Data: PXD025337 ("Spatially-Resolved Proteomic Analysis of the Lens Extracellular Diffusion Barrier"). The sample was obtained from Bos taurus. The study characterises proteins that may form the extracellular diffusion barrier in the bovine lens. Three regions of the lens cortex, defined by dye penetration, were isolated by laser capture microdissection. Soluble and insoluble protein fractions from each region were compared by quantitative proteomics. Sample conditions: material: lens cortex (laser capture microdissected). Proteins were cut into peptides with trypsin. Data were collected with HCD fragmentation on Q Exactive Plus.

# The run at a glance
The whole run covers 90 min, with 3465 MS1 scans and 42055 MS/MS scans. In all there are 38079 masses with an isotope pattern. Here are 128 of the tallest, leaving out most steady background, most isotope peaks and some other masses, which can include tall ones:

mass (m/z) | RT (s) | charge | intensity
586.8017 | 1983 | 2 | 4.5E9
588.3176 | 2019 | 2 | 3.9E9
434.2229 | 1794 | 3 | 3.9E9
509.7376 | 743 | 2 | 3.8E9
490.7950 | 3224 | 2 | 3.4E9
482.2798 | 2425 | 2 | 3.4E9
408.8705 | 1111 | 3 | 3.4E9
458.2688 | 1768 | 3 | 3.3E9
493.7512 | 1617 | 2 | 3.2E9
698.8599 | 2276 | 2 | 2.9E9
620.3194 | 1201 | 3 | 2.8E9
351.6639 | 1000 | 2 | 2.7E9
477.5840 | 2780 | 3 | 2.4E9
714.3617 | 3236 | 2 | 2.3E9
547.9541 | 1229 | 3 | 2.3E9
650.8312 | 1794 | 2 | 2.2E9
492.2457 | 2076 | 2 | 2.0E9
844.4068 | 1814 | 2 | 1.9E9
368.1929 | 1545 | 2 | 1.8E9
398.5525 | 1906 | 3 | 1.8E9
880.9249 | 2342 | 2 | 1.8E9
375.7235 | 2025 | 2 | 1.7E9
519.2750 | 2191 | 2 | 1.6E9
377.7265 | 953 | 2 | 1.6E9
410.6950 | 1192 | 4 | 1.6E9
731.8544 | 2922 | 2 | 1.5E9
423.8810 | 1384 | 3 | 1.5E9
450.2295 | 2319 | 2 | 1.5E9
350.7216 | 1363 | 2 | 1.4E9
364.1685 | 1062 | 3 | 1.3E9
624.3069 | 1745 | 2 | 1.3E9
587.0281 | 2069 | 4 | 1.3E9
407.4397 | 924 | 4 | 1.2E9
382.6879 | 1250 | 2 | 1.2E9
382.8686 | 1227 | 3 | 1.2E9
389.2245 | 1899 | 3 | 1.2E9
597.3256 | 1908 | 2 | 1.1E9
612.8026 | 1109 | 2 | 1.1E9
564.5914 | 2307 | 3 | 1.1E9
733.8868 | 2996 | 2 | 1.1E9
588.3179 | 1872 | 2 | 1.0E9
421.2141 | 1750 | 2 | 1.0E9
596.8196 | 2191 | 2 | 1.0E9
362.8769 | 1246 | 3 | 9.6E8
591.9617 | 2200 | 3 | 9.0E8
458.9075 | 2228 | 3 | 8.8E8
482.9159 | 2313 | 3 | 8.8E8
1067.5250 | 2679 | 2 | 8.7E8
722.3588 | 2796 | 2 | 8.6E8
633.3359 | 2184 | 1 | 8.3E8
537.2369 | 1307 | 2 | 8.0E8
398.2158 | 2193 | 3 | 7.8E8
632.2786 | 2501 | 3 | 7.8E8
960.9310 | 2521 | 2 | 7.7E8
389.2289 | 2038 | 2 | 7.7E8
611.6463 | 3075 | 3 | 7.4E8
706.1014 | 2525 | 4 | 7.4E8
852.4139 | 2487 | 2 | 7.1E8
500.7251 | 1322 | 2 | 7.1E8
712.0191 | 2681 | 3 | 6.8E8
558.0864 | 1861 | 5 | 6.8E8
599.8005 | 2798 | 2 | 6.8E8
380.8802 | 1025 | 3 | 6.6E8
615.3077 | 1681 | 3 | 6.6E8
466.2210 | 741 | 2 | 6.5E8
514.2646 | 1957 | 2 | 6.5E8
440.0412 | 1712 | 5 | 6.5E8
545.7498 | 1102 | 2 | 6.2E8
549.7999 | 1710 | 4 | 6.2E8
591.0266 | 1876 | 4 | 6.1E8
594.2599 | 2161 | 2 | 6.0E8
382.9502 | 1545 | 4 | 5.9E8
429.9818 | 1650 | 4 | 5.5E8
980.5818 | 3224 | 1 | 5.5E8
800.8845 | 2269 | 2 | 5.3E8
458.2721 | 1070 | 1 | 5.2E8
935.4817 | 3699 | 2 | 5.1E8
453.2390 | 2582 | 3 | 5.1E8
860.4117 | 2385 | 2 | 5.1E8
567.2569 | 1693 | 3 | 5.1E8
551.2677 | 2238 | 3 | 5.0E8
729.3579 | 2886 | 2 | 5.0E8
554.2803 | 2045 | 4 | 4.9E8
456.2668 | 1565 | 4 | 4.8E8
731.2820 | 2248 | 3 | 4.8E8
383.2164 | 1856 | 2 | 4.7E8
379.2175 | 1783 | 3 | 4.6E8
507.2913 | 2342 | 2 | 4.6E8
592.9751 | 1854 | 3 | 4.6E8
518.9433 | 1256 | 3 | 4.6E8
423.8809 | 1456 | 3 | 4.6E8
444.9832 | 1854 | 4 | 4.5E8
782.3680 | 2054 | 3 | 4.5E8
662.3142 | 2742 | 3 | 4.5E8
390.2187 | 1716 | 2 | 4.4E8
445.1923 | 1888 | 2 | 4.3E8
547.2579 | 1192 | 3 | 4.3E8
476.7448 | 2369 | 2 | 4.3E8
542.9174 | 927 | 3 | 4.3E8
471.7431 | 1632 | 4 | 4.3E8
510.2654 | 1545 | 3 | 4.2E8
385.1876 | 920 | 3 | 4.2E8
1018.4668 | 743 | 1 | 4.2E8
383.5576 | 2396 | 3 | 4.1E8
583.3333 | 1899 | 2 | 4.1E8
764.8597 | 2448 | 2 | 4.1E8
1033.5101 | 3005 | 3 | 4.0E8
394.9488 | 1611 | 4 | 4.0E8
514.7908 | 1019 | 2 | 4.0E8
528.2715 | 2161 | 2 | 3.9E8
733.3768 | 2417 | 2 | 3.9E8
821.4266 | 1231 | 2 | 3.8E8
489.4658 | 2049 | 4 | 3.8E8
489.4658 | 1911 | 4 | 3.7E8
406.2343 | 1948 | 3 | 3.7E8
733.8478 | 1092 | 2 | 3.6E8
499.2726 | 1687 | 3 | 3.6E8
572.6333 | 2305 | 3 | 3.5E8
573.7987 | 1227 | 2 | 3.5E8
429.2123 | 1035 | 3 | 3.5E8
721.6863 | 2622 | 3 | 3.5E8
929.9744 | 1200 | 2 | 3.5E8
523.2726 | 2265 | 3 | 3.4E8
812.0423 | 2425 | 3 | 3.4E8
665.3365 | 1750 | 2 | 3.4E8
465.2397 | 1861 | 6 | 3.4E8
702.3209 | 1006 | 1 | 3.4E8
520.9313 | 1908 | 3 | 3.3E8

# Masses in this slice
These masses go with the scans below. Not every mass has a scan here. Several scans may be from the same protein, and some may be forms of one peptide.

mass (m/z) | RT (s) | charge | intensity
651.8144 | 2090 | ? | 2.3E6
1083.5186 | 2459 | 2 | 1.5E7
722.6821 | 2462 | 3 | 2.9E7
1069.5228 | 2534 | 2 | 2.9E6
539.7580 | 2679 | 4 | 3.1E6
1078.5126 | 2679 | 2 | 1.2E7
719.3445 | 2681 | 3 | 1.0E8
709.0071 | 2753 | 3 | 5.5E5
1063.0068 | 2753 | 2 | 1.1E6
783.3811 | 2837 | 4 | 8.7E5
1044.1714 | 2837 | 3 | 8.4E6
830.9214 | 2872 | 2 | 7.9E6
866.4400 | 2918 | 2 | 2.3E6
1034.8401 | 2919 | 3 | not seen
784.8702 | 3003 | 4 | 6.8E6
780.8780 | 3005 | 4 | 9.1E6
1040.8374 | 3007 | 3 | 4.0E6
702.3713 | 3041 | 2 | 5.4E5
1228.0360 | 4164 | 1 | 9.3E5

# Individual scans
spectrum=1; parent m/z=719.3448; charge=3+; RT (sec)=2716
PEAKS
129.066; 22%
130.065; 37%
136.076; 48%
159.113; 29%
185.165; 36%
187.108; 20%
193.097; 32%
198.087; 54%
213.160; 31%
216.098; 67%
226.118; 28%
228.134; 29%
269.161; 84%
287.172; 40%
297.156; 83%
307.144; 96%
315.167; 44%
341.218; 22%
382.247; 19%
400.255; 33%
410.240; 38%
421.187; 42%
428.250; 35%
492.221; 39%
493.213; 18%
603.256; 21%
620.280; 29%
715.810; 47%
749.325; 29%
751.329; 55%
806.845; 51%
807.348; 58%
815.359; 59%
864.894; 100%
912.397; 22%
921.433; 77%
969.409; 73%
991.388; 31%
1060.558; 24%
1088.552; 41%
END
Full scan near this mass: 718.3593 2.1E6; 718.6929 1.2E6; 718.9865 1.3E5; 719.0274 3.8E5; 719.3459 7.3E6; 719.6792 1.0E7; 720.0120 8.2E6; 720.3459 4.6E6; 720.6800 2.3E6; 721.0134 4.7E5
Peak identities: none
Peptide: no reliable match

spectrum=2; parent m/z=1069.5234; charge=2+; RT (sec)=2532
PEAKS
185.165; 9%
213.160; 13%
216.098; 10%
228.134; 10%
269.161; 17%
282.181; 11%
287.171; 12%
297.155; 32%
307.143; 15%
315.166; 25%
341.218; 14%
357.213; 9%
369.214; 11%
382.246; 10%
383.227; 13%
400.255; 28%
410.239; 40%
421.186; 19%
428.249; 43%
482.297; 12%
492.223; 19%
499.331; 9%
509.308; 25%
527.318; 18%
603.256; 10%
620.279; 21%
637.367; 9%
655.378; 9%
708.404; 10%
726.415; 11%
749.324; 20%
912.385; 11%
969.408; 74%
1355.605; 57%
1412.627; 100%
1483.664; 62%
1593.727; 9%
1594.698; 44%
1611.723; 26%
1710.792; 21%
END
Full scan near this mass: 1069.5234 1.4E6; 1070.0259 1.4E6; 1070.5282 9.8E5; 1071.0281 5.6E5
Peak identities: 1412.63 (y12), 969.41 (y8), 1483.66 (y13), 1355.61 (y11), 1594.70 (y14-NH3), 428.25 (b5), 410.24 (b5-H2O), 297.16 (b4-H2O), 400.26 (a5), 1611.72 (y14), 509.31 (b6-H2O), 315.17 (b4), 1710.79 (y15), 620.28 (y5), 749.32 (y6), 421.19 (y3), 492.22 (y4), 527.32 (b6), 307.14 (y2), 341.22 (internal-LVQ), 213.16 (internal-VL), 287.17 (a4), 912.39 (y7), 726.42 (b8), 603.26 (y5-NH3), 216.10 (b3), 228.13 (internal-VQ), 708.40 (b8-H2O), 357.21 (internal-GSVL), 655.38 (b7), 185.17 (internal-VL-CO), 637.37 (b7-H2O)
Peptide: AGSVLVQAGPW[Trp->Kynurenin]VGYEQANC[Carbamidomethyl]K, fairly confident, 85%
Source protein: Beta-crystallin B2 (CRYBB2, P02522)

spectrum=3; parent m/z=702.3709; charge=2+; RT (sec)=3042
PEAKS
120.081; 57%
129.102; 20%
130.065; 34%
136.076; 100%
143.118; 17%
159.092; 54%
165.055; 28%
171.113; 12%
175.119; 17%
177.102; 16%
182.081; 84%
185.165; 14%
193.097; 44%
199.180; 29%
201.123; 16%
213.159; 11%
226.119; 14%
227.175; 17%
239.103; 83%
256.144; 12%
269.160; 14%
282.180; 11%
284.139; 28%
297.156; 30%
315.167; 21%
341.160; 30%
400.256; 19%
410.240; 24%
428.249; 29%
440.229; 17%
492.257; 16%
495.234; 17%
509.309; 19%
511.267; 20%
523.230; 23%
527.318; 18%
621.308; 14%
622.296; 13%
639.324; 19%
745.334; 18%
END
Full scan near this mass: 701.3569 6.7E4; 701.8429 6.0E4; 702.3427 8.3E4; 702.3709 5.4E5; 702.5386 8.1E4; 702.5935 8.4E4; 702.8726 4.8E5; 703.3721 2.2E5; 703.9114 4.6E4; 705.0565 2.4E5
Relative to scan 2, the neutral mass is about 734.30 Da lighter. The peaks in common include that scan's b4, b5 and b6. Shifted by that mass: scan 2's y11 to 621.31 (y5 here).
Peak identities: 136.08 (Imm-Y), 182.08 (y1), 239.10 (y2), 159.09 (Imm-W), 297.16 (b4-H2O), 341.16 (internal-GPW), 428.25 (b5), 284.14 (internal-PW), 410.24 (b5-H2O), 315.17 (b4), 400.26 (a5), 509.31 (b6-H2O), 527.32 (b6), 440.23 (internal-GPWV), 621.31 (y5), 226.12 (internal-AGP), 185.17 (internal-VL-CO), 256.14 (internal-PW-CO), 213.16 (internal-VL)
Peptide: AGSVLVQAGPWVGY, fairly confident, 90%
Source protein: Beta-crystallin B2 (CRYBB2, P02522)

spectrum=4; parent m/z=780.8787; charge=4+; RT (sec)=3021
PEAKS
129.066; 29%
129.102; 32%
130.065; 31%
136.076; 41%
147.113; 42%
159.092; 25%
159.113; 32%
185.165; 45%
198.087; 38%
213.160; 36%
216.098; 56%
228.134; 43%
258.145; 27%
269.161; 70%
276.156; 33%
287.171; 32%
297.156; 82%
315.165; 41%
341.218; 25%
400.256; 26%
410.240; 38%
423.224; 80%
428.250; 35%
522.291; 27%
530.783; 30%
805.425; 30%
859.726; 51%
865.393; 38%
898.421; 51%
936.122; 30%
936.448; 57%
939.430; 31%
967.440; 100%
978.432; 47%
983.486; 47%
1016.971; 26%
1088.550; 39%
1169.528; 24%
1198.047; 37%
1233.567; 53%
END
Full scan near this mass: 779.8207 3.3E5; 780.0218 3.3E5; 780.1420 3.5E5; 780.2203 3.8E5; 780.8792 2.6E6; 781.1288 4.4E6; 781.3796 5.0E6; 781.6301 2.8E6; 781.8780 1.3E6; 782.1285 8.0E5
Peak identities: none
Peptide: no reliable match

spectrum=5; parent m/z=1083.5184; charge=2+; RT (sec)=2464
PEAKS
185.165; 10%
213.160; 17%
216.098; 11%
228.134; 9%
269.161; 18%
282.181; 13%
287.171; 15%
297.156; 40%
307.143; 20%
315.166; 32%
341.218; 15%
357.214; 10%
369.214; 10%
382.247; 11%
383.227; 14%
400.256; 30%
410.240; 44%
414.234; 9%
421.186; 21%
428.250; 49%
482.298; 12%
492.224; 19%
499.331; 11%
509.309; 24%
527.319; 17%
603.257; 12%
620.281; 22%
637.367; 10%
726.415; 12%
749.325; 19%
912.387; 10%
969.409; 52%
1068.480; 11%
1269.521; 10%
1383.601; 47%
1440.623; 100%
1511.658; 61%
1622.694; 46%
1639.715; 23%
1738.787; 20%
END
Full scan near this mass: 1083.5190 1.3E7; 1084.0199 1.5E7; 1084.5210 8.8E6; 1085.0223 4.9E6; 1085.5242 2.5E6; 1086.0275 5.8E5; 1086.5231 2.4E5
Relative to scan 2, this peptide measures about 27.99 Da heavier. Recurring here: scan 2's b8, y2, y3, y4, y5, y6, y7 and y8. Moved by the same mass: that scan's y11 to 1383.60, y12 to 1440.62, y13 to 1511.66, y14 to 1639.72, y15 to 1738.79.
Peak identities: 1440.62 (y12), 1511.66 (y13), 969.41 (y8), 428.25 (b5), 1383.60 (y11), 1622.69 (y14-NH3), 410.24 (b5-H2O), 297.16 (b4-H2O), 315.17 (b4), 400.26 (a5), 509.31 (b6-H2O), 1639.72 (y14), 620.28 (y5), 421.19 (y3), 1738.79 (y15), 307.14 (y2), 749.33 (y6), 492.22 (y4), 527.32 (b6), 213.16 (internal-VL), 287.17 (a4), 341.22 (internal-LVQ), 726.42 (b8), 603.26 (y5-NH3), 216.10 (b3), 1068.48 (y9), 637.37 (b7-H2O), 1269.52 (y10-NH3), 185.17 (internal-VL-CO), 357.21 (internal-GSVL), 912.39 (y7), 228.13 (internal-VQ)
Peptide: AGSVLVQAGPW[Dioxidation]VGYEQANC[Carbamidomethyl]K, fairly confident, 90%
Source protein: Beta-crystallin B2 (CRYBB2, P02522)

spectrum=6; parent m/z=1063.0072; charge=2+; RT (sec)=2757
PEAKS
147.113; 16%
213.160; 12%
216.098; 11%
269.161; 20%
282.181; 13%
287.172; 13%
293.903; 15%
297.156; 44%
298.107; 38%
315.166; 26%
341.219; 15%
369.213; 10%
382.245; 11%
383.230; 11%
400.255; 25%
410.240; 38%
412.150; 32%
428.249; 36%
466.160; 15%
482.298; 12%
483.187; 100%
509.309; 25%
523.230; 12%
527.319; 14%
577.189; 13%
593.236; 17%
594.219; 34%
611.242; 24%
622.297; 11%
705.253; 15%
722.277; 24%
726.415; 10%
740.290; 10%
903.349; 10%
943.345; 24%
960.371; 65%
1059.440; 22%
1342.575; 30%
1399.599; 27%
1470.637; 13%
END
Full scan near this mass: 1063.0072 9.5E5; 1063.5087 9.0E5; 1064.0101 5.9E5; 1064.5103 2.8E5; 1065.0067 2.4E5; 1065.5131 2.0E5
Relative to scan 2, this peptide measures about 13.03 Da lighter. Shared peaks include that scan's b3, b4, b5, b6 and b8. Shifted by that mass: that scan's y11 to 1342.58, y12 to 1399.60, y13 to 1470.64.
Peak identities: 483.19 (y4), 960.37 (y8), 297.16 (b4-H2O), 298.11 (y2), 410.24 (b5-H2O), 428.25 (b5), 594.22 (y5-NH3), 412.15 (y3), 1342.58 (y11), 1399.60 (y12), 315.17 (b4), 400.26 (a5), 509.31 (b6-H2O), 722.28 (y6-H2O), 943.35 (y8-NH3), 611.24 (y5), 1059.44 (y9), 147.11 (y1), 466.16 (y4-NH3), 341.22 (internal-LVQ), 527.32 (b6), 1470.64 (y13), 287.17 (a4), 213.16 (internal-VL), 216.10 (b3), 726.42 (b8), 740.29 (y6), 903.35 (y7)
Peptide: AGSVLVQAGPWVGYEQANC[Trioxidation]K, fairly confident, 90%
Source protein: Beta-crystallin B2 (CRYBB2, P02522)

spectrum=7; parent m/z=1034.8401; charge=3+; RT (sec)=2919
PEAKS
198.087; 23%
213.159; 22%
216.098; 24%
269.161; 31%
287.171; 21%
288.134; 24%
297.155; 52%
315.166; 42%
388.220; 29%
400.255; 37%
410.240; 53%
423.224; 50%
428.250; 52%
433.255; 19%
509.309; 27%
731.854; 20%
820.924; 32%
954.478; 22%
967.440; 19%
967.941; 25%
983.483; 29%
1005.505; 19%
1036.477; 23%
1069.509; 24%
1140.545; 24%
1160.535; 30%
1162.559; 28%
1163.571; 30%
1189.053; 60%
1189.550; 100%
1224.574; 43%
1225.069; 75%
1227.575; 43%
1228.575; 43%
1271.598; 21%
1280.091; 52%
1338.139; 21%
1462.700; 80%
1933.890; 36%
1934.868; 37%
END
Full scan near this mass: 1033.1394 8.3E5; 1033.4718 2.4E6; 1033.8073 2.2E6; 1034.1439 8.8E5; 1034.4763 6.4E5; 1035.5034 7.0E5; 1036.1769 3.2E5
Peak identities: 1189.55 (y20^2+ 13C), 1225.07 (y21^2+ 13C), 1189.05 (y20^2+), 410.24 (b5-H2O), 1280.09 (y22-NH3^2+), 297.16 (b4-H2O), 428.25 (b5), 423.22 (y3), 1224.57 (y21^2+), 315.17 (b4), 400.26 (a5), 1933.89 (y16), 1160.54 (y19^2+), 983.48 (y8), 509.31 (b6-H2O), 967.94 (y16^2+ 13C), 216.10 (b3), 288.13 (internal-PW[Trp->Kynurenin]), 198.09 (b3-H2O), 213.16 (internal-VL), 1338.14 (y23^2+), 287.17 (a4), 1271.60 (y10), 967.44 (y16^2+)
Peptide: AGSVLVQAGPW[Trp->Kynurenin]VGYEQANC[Carbamidomethyl]KGEQFVFEK, tentative, 40%
Source protein: Beta-crystallin B2 (CRYBB2, P02522), if the peptide is right

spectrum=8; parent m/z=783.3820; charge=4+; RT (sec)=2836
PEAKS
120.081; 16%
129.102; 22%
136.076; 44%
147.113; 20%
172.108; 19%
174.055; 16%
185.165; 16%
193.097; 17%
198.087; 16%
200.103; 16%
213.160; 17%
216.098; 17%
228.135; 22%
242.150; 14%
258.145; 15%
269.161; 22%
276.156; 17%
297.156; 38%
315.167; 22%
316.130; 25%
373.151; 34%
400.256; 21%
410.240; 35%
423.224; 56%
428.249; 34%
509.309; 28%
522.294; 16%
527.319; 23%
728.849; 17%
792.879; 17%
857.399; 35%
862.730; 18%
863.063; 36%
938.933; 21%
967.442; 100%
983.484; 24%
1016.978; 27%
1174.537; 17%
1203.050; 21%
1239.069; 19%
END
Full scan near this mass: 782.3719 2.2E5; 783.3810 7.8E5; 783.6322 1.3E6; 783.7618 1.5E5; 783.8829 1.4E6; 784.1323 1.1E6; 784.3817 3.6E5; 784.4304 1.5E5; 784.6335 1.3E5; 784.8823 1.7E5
Relative to scan 5, this peptide measures about 964.48 Da heavier. Shared peaks include that scan's b3, b4, b5 and b6.
Peak identities: 967.44 (y16^2+), 423.22 (y3), 136.08 (Imm-Y), 297.16 (b4-H2O), 857.40 (y14^2+), 410.24 (b5-H2O), 373.15 (internal-GPW[Dioxidation]), 428.25 (b5), 509.31 (b6-H2O), 1016.98 (y17^2+), 316.13 (internal-PW[Dioxidation]), 983.48 (y8), 527.32 (b6), 315.17 (b4), 228.14 (internal-VQ), 129.10 (y1-H2O), 400.26 (a5), 1203.05 (y20^2+), 938.93 (y15^2+), 147.11 (y1), 172.11 (internal-QA-CO), 213.16 (internal-VL), 728.85 (y12^2+), 216.10 (b3), 276.16 (y2), 792.88 (y13^2+), 1174.54 (y19^2+), 200.10 (internal-QA), 522.29 (y4), 120.08 (Imm-F), 198.09 (b3-H2O), 185.17 (internal-VL-CO), 258.15 (y2-H2O)
Peptide: AGSVLVQAGPW[Dioxidation]VGYEQANC[Carbamidomethyl]KGEQFVFEK, fairly confident, 85%
Source protein: Beta-crystallin B2 (CRYBB2, P02522)

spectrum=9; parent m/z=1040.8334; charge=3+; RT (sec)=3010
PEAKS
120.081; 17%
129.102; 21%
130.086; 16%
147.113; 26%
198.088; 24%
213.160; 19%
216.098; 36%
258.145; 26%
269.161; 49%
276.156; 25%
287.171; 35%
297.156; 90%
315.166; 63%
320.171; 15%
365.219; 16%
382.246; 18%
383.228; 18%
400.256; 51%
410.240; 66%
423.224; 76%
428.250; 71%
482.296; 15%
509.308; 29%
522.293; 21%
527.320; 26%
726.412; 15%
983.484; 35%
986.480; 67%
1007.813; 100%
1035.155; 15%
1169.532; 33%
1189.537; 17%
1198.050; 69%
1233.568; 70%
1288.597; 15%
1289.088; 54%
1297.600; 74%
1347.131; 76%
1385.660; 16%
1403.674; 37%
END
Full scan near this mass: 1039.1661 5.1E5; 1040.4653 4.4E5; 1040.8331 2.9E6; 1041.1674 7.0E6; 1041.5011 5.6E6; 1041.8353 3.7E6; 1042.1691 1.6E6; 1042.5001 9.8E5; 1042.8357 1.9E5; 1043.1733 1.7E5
Peak identities: 297.16 (b4-H2O), 423.22 (y3), 1347.13 (y23^2+), 1297.60 (y22^2+), 428.25 (b5), 1233.57 (y21^2+), 1198.05 (y20^2+), 410.24 (b5-H2O), 315.17 (b4), 1289.09 (y22-NH3^2+), 400.26 (a5), 1403.67 (y24^2+), 216.10 (b3), 983.48 (y8), 287.17 (a4), 1169.53 (y19^2+), 509.31 (b6-H2O), 147.11 (y1), 527.32 (b6), 258.15 (y2-H2O), 276.16 (y2), 198.09 (b3-H2O), 129.10 (y1-H2O), 522.29 (y4), 213.16 (internal-VL), 120.08 (Imm-F), 1189.54 (y20-NH3^2+), 1385.66 (y11), 130.09 (y1-NH3), 1288.60 (y22-H2O^2+), 726.41 (b8), 1035.16 (precursor-NH3^3+)
Peptide: AGSVLVQAGPWVGYEQANC[Carbamidomethyl]KGEQFVFEK with a sodium ion in place of a proton (+21.982 Da); the site is not settled, tentative, 40%
Source protein: Beta-crystallin B2 (CRYBB2, P02522), if the peptide is right

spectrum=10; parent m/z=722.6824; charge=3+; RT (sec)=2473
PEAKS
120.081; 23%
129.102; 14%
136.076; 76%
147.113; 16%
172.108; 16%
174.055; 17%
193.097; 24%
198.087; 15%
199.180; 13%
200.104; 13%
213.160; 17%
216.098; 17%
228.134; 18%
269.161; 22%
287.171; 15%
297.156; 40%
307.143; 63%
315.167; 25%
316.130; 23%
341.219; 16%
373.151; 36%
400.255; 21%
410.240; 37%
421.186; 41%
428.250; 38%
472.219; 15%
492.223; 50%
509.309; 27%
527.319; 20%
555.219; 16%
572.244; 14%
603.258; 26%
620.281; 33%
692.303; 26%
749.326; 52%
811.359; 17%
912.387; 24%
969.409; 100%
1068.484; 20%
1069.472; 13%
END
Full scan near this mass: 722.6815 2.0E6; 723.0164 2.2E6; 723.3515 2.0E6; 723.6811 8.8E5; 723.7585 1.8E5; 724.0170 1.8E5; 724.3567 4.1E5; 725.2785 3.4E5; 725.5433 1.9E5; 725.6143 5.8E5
The same neutral mass as scan 5, at another charge and at about the same time. Recurring here: that scan's y2, y3, y4, y5, y6, y7, y8 and y9.
Peak identities: 969.41 (y8), 136.08 (Imm-Y), 307.14 (y2), 749.33 (y6), 492.22 (y4), 421.19 (y3), 297.16 (b4-H2O), 428.25 (b5), 410.24 (b5-H2O), 373.15 (internal-GPW[Dioxidation]), 620.28 (y5), 509.31 (b6-H2O), 603.26 (y5-NH3), 692.30 (y11^2+), 315.17 (b4), 912.39 (y7), 316.13 (internal-PW[Dioxidation]), 400.26 (a5), 1068.48 (y9), 527.32 (b6), 228.13 (internal-VQ), 216.10 (b3), 811.36 (y14-H2O^2+), 213.16 (internal-VL), 147.11 (y1), 172.11 (internal-QA-CO), 341.22 (internal-LVQ), 198.09 (b3-H2O), 287.17 (a4), 472.22 (internal-GPW[Dioxidation]V), 129.10 (y1-H2O), 200.10 (internal-QA)
Peptide: AGSVLVQAGPW[Dioxidation]VGYEQANC[Carbamidomethyl]K, fairly confident, 85%
Source protein: Beta-crystallin B2 (CRYBB2, P02522)

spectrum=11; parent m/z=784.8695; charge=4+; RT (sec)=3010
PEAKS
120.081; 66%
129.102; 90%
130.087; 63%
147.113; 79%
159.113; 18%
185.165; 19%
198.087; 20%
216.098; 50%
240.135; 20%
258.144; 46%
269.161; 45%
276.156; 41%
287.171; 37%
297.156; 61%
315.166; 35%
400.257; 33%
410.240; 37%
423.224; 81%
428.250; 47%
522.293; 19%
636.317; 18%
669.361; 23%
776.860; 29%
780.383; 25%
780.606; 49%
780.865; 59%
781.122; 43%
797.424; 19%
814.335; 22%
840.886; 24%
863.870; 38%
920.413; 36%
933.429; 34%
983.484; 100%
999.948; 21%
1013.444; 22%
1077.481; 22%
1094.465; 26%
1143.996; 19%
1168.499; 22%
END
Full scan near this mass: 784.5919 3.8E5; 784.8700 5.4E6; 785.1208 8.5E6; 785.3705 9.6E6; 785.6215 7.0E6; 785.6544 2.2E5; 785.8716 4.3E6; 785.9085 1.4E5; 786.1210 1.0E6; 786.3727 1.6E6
Peak identities: 983.48 (y8), 129.10 (y1-H2O), 423.22 (y3), 147.11 (y1), 120.08 (Imm-F), 130.09 (y1-NH3), 297.16 (b4-H2O), 216.10 (b3), 780.61 (precursor-NH3^4+), 428.25 (b5), 258.14 (y2-H2O), 276.16 (y2), 410.24 (b5-H2O), 287.17 (a4), 315.17 (b4), 400.26 (a5), 669.36 (y5), 198.09 (b3-H2O), 522.29 (y4), 797.42 (y6)
Peptide: AGSVLVQAGPWVGYEQANC[Carbamidomethyl]KGEQFVFEK, carrying a calcium ion in place of two protons (+37.947 Da) at an undetermined site, tentative, 40%
Source protein: Beta-crystallin B2 (CRYBB2, P02522), if the peptide is right

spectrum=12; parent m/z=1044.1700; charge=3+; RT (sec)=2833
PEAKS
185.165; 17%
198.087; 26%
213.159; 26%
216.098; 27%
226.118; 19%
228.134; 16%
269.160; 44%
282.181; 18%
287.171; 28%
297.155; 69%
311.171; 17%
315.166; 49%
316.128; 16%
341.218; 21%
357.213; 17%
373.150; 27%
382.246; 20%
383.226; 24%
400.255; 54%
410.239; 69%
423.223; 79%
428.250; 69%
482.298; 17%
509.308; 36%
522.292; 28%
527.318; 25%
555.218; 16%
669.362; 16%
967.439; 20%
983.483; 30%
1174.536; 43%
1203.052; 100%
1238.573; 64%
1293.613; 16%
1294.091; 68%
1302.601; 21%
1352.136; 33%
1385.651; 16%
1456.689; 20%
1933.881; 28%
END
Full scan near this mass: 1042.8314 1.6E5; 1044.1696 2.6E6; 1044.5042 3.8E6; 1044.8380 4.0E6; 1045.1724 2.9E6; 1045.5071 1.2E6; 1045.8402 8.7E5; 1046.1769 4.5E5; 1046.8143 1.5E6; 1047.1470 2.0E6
The same neutral mass as scan 8, in a different charge state and at about the same time. Shared peaks include scan 8's b5, b6, y3, y4, y8, y16^2+, y19^2+ and y20^2+.
Peak identities: 1203.05 (y20^2+), 423.22 (y3), 428.25 (b5), 297.16 (b4-H2O), 410.24 (b5-H2O), 1294.09 (y22-NH3^2+), 1238.57 (y21^2+), 400.26 (a5), 315.17 (b4), 1174.54 (y19^2+), 509.31 (b6-H2O), 1352.14 (y23^2+), 983.48 (y8), 522.29 (y4), 287.17 (a4), 1933.88 (y16), 373.15 (internal-GPW[Dioxidation]), 216.10 (b3), 213.16 (internal-VL), 198.09 (b3-H2O), 527.32 (b6), 1302.60 (y22^2+), 341.22 (internal-LVQ), 967.44 (y16^2+), 1456.69 (y12), 226.12 (internal-AGP), 185.17 (internal-VL-CO), 357.21 (internal-GSVL), 316.13 (internal-PW[Dioxidation]), 669.36 (y5), 228.13 (internal-VQ), 1385.65 (y11)
Peptide: AGSVLVQAGPW[Dioxidation]VGYEQANC[Carbamidomethyl]KGEQFVFEK, fairly confident, 85%
Source protein: Beta-crystallin B2 (CRYBB2, P02522)

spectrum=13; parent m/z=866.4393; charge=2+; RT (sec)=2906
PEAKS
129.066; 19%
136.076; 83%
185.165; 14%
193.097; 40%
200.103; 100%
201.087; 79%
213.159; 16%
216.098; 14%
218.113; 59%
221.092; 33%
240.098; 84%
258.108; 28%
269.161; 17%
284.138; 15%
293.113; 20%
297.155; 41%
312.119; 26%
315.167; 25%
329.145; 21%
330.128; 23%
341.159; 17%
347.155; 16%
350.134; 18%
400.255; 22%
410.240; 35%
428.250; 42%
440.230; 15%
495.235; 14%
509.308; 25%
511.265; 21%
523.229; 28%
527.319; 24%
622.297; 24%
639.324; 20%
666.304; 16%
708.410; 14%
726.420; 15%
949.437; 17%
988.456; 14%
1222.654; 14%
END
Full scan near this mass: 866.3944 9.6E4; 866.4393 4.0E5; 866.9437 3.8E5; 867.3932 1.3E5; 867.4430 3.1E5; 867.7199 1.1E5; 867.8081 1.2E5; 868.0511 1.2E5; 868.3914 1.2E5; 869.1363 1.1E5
Relative to scan 3, this peptide measures about 328.14 Da heavier. Shared peaks include scan 3's b4, b5 and b6. Shifted by that mass: scan 3's y5 to 949.44 (y8 here).
Peak identities: 200.10 (y2-H2O), 240.10 (internal-EQ-H2O), 136.08 (Imm-Y), 201.09 (y2-NH3), 218.11 (y2), 428.25 (b5), 297.16 (b4-H2O), 193.10 (internal-GY-CO), 410.24 (b5-H2O), 221.09 (internal-GY), 258.11 (internal-EQ), 509.31 (b6-H2O), 315.17 (b4), 527.32 (b6), 330.13 (y3-NH3), 400.26 (a5), 329.15 (y3-H2O), 293.11 (internal-YE), 129.07 (b2), 350.13 (internal-GYE), 949.44 (y8), 341.16 (internal-GPW), 213.16 (internal-VL), 347.16 (y3), 666.30 (y6), 726.42 (b8), 284.14 (internal-PW), 440.23 (internal-GPWV), 185.17 (internal-VL-CO), 1222.65 (b13), 988.46 (y9-H2O), 708.41 (b8-H2O), 216.10 (b3)
Peptide: AGSVLVQAGPWVGYEQA, confident, 99%
Source protein: Beta-crystallin B2 (CRYBB2, P02522)

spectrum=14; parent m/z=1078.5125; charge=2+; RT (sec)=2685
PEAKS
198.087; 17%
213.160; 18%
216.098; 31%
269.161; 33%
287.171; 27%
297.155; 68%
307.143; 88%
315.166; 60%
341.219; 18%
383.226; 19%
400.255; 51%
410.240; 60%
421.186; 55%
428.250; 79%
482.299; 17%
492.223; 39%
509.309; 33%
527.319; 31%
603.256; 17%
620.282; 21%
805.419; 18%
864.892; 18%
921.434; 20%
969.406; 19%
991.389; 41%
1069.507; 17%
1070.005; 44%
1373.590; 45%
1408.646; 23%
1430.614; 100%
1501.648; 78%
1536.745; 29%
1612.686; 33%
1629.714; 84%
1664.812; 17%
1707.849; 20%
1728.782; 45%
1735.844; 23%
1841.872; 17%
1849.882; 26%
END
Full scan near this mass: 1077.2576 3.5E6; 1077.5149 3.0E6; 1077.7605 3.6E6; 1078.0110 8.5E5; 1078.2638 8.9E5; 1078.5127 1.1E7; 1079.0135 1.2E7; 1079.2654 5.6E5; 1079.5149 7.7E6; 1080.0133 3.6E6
Compared with scan 5, this peptide measures about 10.01 Da lighter. Shared peaks include scan 5's b3, b4, b5, b6, y2, y3, y4 and y5. Moved by the same mass: that scan's y11 to 1373.59, y12 to 1430.61, y13 to 1501.65, y14 to 1629.71, y15 to 1728.78.
Peak identities: 1430.61 (y12), 307.14 (y2), 1629.71 (y14), 428.25 (b5), 1501.65 (y13), 297.16 (b4-H2O), 410.24 (b5-H2O), 315.17 (b4), 421.19 (y3), 400.26 (a5), 1728.78 (y15), 1373.59 (y11), 1070.01 (precursor-NH3^2+), 991.39 (y8), 492.22 (y4), 1612.69 (y14-NH3), 509.31 (b6-H2O), 527.32 (b6), 216.10 (b3), 1536.75 (b15), 287.17 (a4), 1849.88 (b18), 1735.84 (b17), 620.28 (y5), 921.43 (y16^2+), 1707.85 (a17), 213.16 (internal-VL), 864.89 (y15^2+), 341.22 (internal-LVQ), 1841.87 (y16), 1069.51 (precursor-H2O^2+), 603.26 (y5-NH3), 1664.81 (b16), 198.09 (b3-H2O)
Peptide: AGSVLVQAGPWVGYEQANC[Carbamidomethyl]K and a sodium ion in place of a proton (+21.982 Da), position not fixed by the fragments, fairly confident, 90%
Source protein: Beta-crystallin B2 (CRYBB2, P02522)

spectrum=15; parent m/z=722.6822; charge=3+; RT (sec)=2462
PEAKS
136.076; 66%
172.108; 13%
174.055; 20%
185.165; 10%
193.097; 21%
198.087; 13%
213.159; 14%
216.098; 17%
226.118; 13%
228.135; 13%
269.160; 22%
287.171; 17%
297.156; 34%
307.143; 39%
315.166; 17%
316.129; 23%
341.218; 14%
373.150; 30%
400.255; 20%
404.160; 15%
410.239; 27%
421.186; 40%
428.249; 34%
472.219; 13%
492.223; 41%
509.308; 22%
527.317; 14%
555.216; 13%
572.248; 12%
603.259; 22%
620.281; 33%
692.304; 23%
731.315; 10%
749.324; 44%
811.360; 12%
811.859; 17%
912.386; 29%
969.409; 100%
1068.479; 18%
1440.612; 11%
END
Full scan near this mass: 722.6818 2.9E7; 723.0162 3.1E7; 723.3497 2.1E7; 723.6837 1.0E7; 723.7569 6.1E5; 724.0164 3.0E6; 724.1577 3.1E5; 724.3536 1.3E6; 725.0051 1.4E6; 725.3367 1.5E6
The same precursor as scan 10 and at about the same time. Shared peaks include that scan's y3, y4, y5, y6, y7, y8, y9 and y11^2+.
Peak identities: 969.41 (y8), 136.08 (Imm-Y), 749.32 (y6), 492.22 (y4), 421.19 (y3), 307.14 (y2), 297.16 (b4-H2O), 428.25 (b5), 620.28 (y5), 373.15 (internal-GPW[Dioxidation]), 912.39 (y7), 410.24 (b5-H2O), 692.30 (y11^2+), 316.13 (internal-PW[Dioxidation]), 509.31 (b6-H2O), 603.26 (y5-NH3), 400.26 (a5), 1068.48 (y9), 811.86 (y14-H2O^2+ 13C), 287.17 (a4), 315.17 (b4), 216.10 (b3), 404.16 (y3-NH3), 527.32 (b6), 341.22 (internal-LVQ), 213.16 (internal-VL), 198.09 (b3-H2O), 228.14 (internal-VQ), 226.12 (internal-AGP), 472.22 (internal-GPW[Dioxidation]V), 811.36 (y14-H2O^2+), 1440.61 (y12), 185.17 (internal-VL-CO), 731.32 (y6-H2O)
Peptide: AGSVLVQAGPW[Dioxidation]VGYEQANC[Carbamidomethyl]K, fairly confident, 85%
Source protein: Beta-crystallin B2 (CRYBB2, P02522)

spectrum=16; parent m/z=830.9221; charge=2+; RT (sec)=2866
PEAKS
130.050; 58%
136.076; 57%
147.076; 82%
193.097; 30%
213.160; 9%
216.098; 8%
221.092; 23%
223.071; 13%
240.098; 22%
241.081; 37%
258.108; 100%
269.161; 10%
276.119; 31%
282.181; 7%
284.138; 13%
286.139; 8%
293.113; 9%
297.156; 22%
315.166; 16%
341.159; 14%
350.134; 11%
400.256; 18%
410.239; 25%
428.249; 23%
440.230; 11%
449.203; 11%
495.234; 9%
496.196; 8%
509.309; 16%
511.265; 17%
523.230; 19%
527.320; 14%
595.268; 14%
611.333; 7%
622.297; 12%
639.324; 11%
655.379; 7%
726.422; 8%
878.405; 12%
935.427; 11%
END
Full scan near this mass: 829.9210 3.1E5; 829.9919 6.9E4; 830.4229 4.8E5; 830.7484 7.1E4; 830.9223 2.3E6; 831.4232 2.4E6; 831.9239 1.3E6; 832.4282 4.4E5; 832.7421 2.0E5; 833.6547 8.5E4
Against scan 13, the neutral mass is about 71.03 Da lighter. Recurring here: scan 13's b3, b4, b5, b6 and b8. Moved by the same mass: scan 13's y2 to 147.08 (y1 here), y3 to 276.12 (y2 here), y6 to 595.27 (y5 here), y8 to 878.41 (y7 here).
Peak identities: 258.11 (y2-H2O), 147.08 (y1), 130.05 (y1-NH3), 136.08 (Imm-Y), 276.12 (y2), 193.10 (internal-GY-CO), 410.24 (b5-H2O), 428.25 (b5), 221.09 (internal-GY), 297.16 (b4-H2O), 400.26 (a5), 315.17 (b4), 509.31 (b6-H2O), 527.32 (b6), 595.27 (y5), 341.16 (internal-GPW), 284.14 (internal-PW), 878.41 (y7), 350.13 (internal-GYE), 440.23 (internal-GPWV), 449.20 (internal-VGYE), 935.43 (y8), 293.11 (internal-YE), 213.16 (internal-VL), 216.10 (b3), 726.42 (b8), 655.38 (b7)
Peptide: AGSVLVQAGPWVGYEQ, confident, 99%
Source protein: Beta-crystallin B2 (CRYBB2, P02522)

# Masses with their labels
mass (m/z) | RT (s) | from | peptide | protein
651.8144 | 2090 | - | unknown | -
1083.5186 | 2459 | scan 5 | AGSVLVQAGPW[Dioxidation]VGYEQANC[Carbamidomethyl]K | CRYBB2
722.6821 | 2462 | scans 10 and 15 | AGSVLVQAGPW[Dioxidation]VGYEQANC[Carbamidomethyl]K | CRYBB2
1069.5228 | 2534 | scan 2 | AGSVLVQAGPW[Trp->Kynurenin]VGYEQANC[Carbamidomethyl]K | CRYBB2
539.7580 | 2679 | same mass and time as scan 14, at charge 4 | AGSVLVQAGPWVGYEQANC[Carbamidomethyl]K + a sodium ion in place of a proton (+21.982 Da) (site open) | CRYBB2
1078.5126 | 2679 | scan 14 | AGSVLVQAGPWVGYEQANC[Carbamidomethyl]K with a sodium ion in place of a proton (+21.982 Da) (unlocalised) | CRYBB2
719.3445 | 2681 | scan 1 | unknown | -
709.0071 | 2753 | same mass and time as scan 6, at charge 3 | AGSVLVQAGPWVGYEQANC[Trioxidation]K | CRYBB2
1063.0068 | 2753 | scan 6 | AGSVLVQAGPWVGYEQANC[Trioxidation]K | CRYBB2
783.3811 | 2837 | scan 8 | AGSVLVQAGPW[Dioxidation]VGYEQANC[Carbamidomethyl]KGEQFVFEK | CRYBB2
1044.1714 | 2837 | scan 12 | AGSVLVQAGPW[Dioxidation]VGYEQANC[Carbamidomethyl]KGEQFVFEK | CRYBB2
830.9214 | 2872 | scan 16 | AGSVLVQAGPWVGYEQ | CRYBB2
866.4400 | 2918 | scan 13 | AGSVLVQAGPWVGYEQA | CRYBB2
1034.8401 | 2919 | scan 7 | AGSVLVQAGPW[Trp->Kynurenin]VGYEQANC[Carbamidomethyl]KGEQFVFEK (only a guess) | CRYBB2, if the peptide is right
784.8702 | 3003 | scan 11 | AGSVLVQAGPWVGYEQANC[Carbamidomethyl]KGEQFVFEK with a calcium ion in place of two protons (+37.947 Da); the site is not settled (only a guess) | CRYBB2, if the peptide is right
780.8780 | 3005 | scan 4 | unknown | -
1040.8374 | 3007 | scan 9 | AGSVLVQAGPWVGYEQANC[Carbamidomethyl]KGEQFVFEK, carrying a sodium ion in place of a proton (+21.982 Da) at an undetermined site (only a guess) | CRYBB2, if the peptide is right
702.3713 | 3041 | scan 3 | AGSVLVQAGPWVGY | CRYBB2
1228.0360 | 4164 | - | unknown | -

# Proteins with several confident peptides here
- Scans 2, 3, 5, 6, 8, 10, 12, 13, 14, 15 and 16: 5 peptides of Beta-crystallin B2 (CRYBB2, P02522). These scans cover residues 49-76 of its 205 residues. Scans 7, 9 and 11 may belong here too.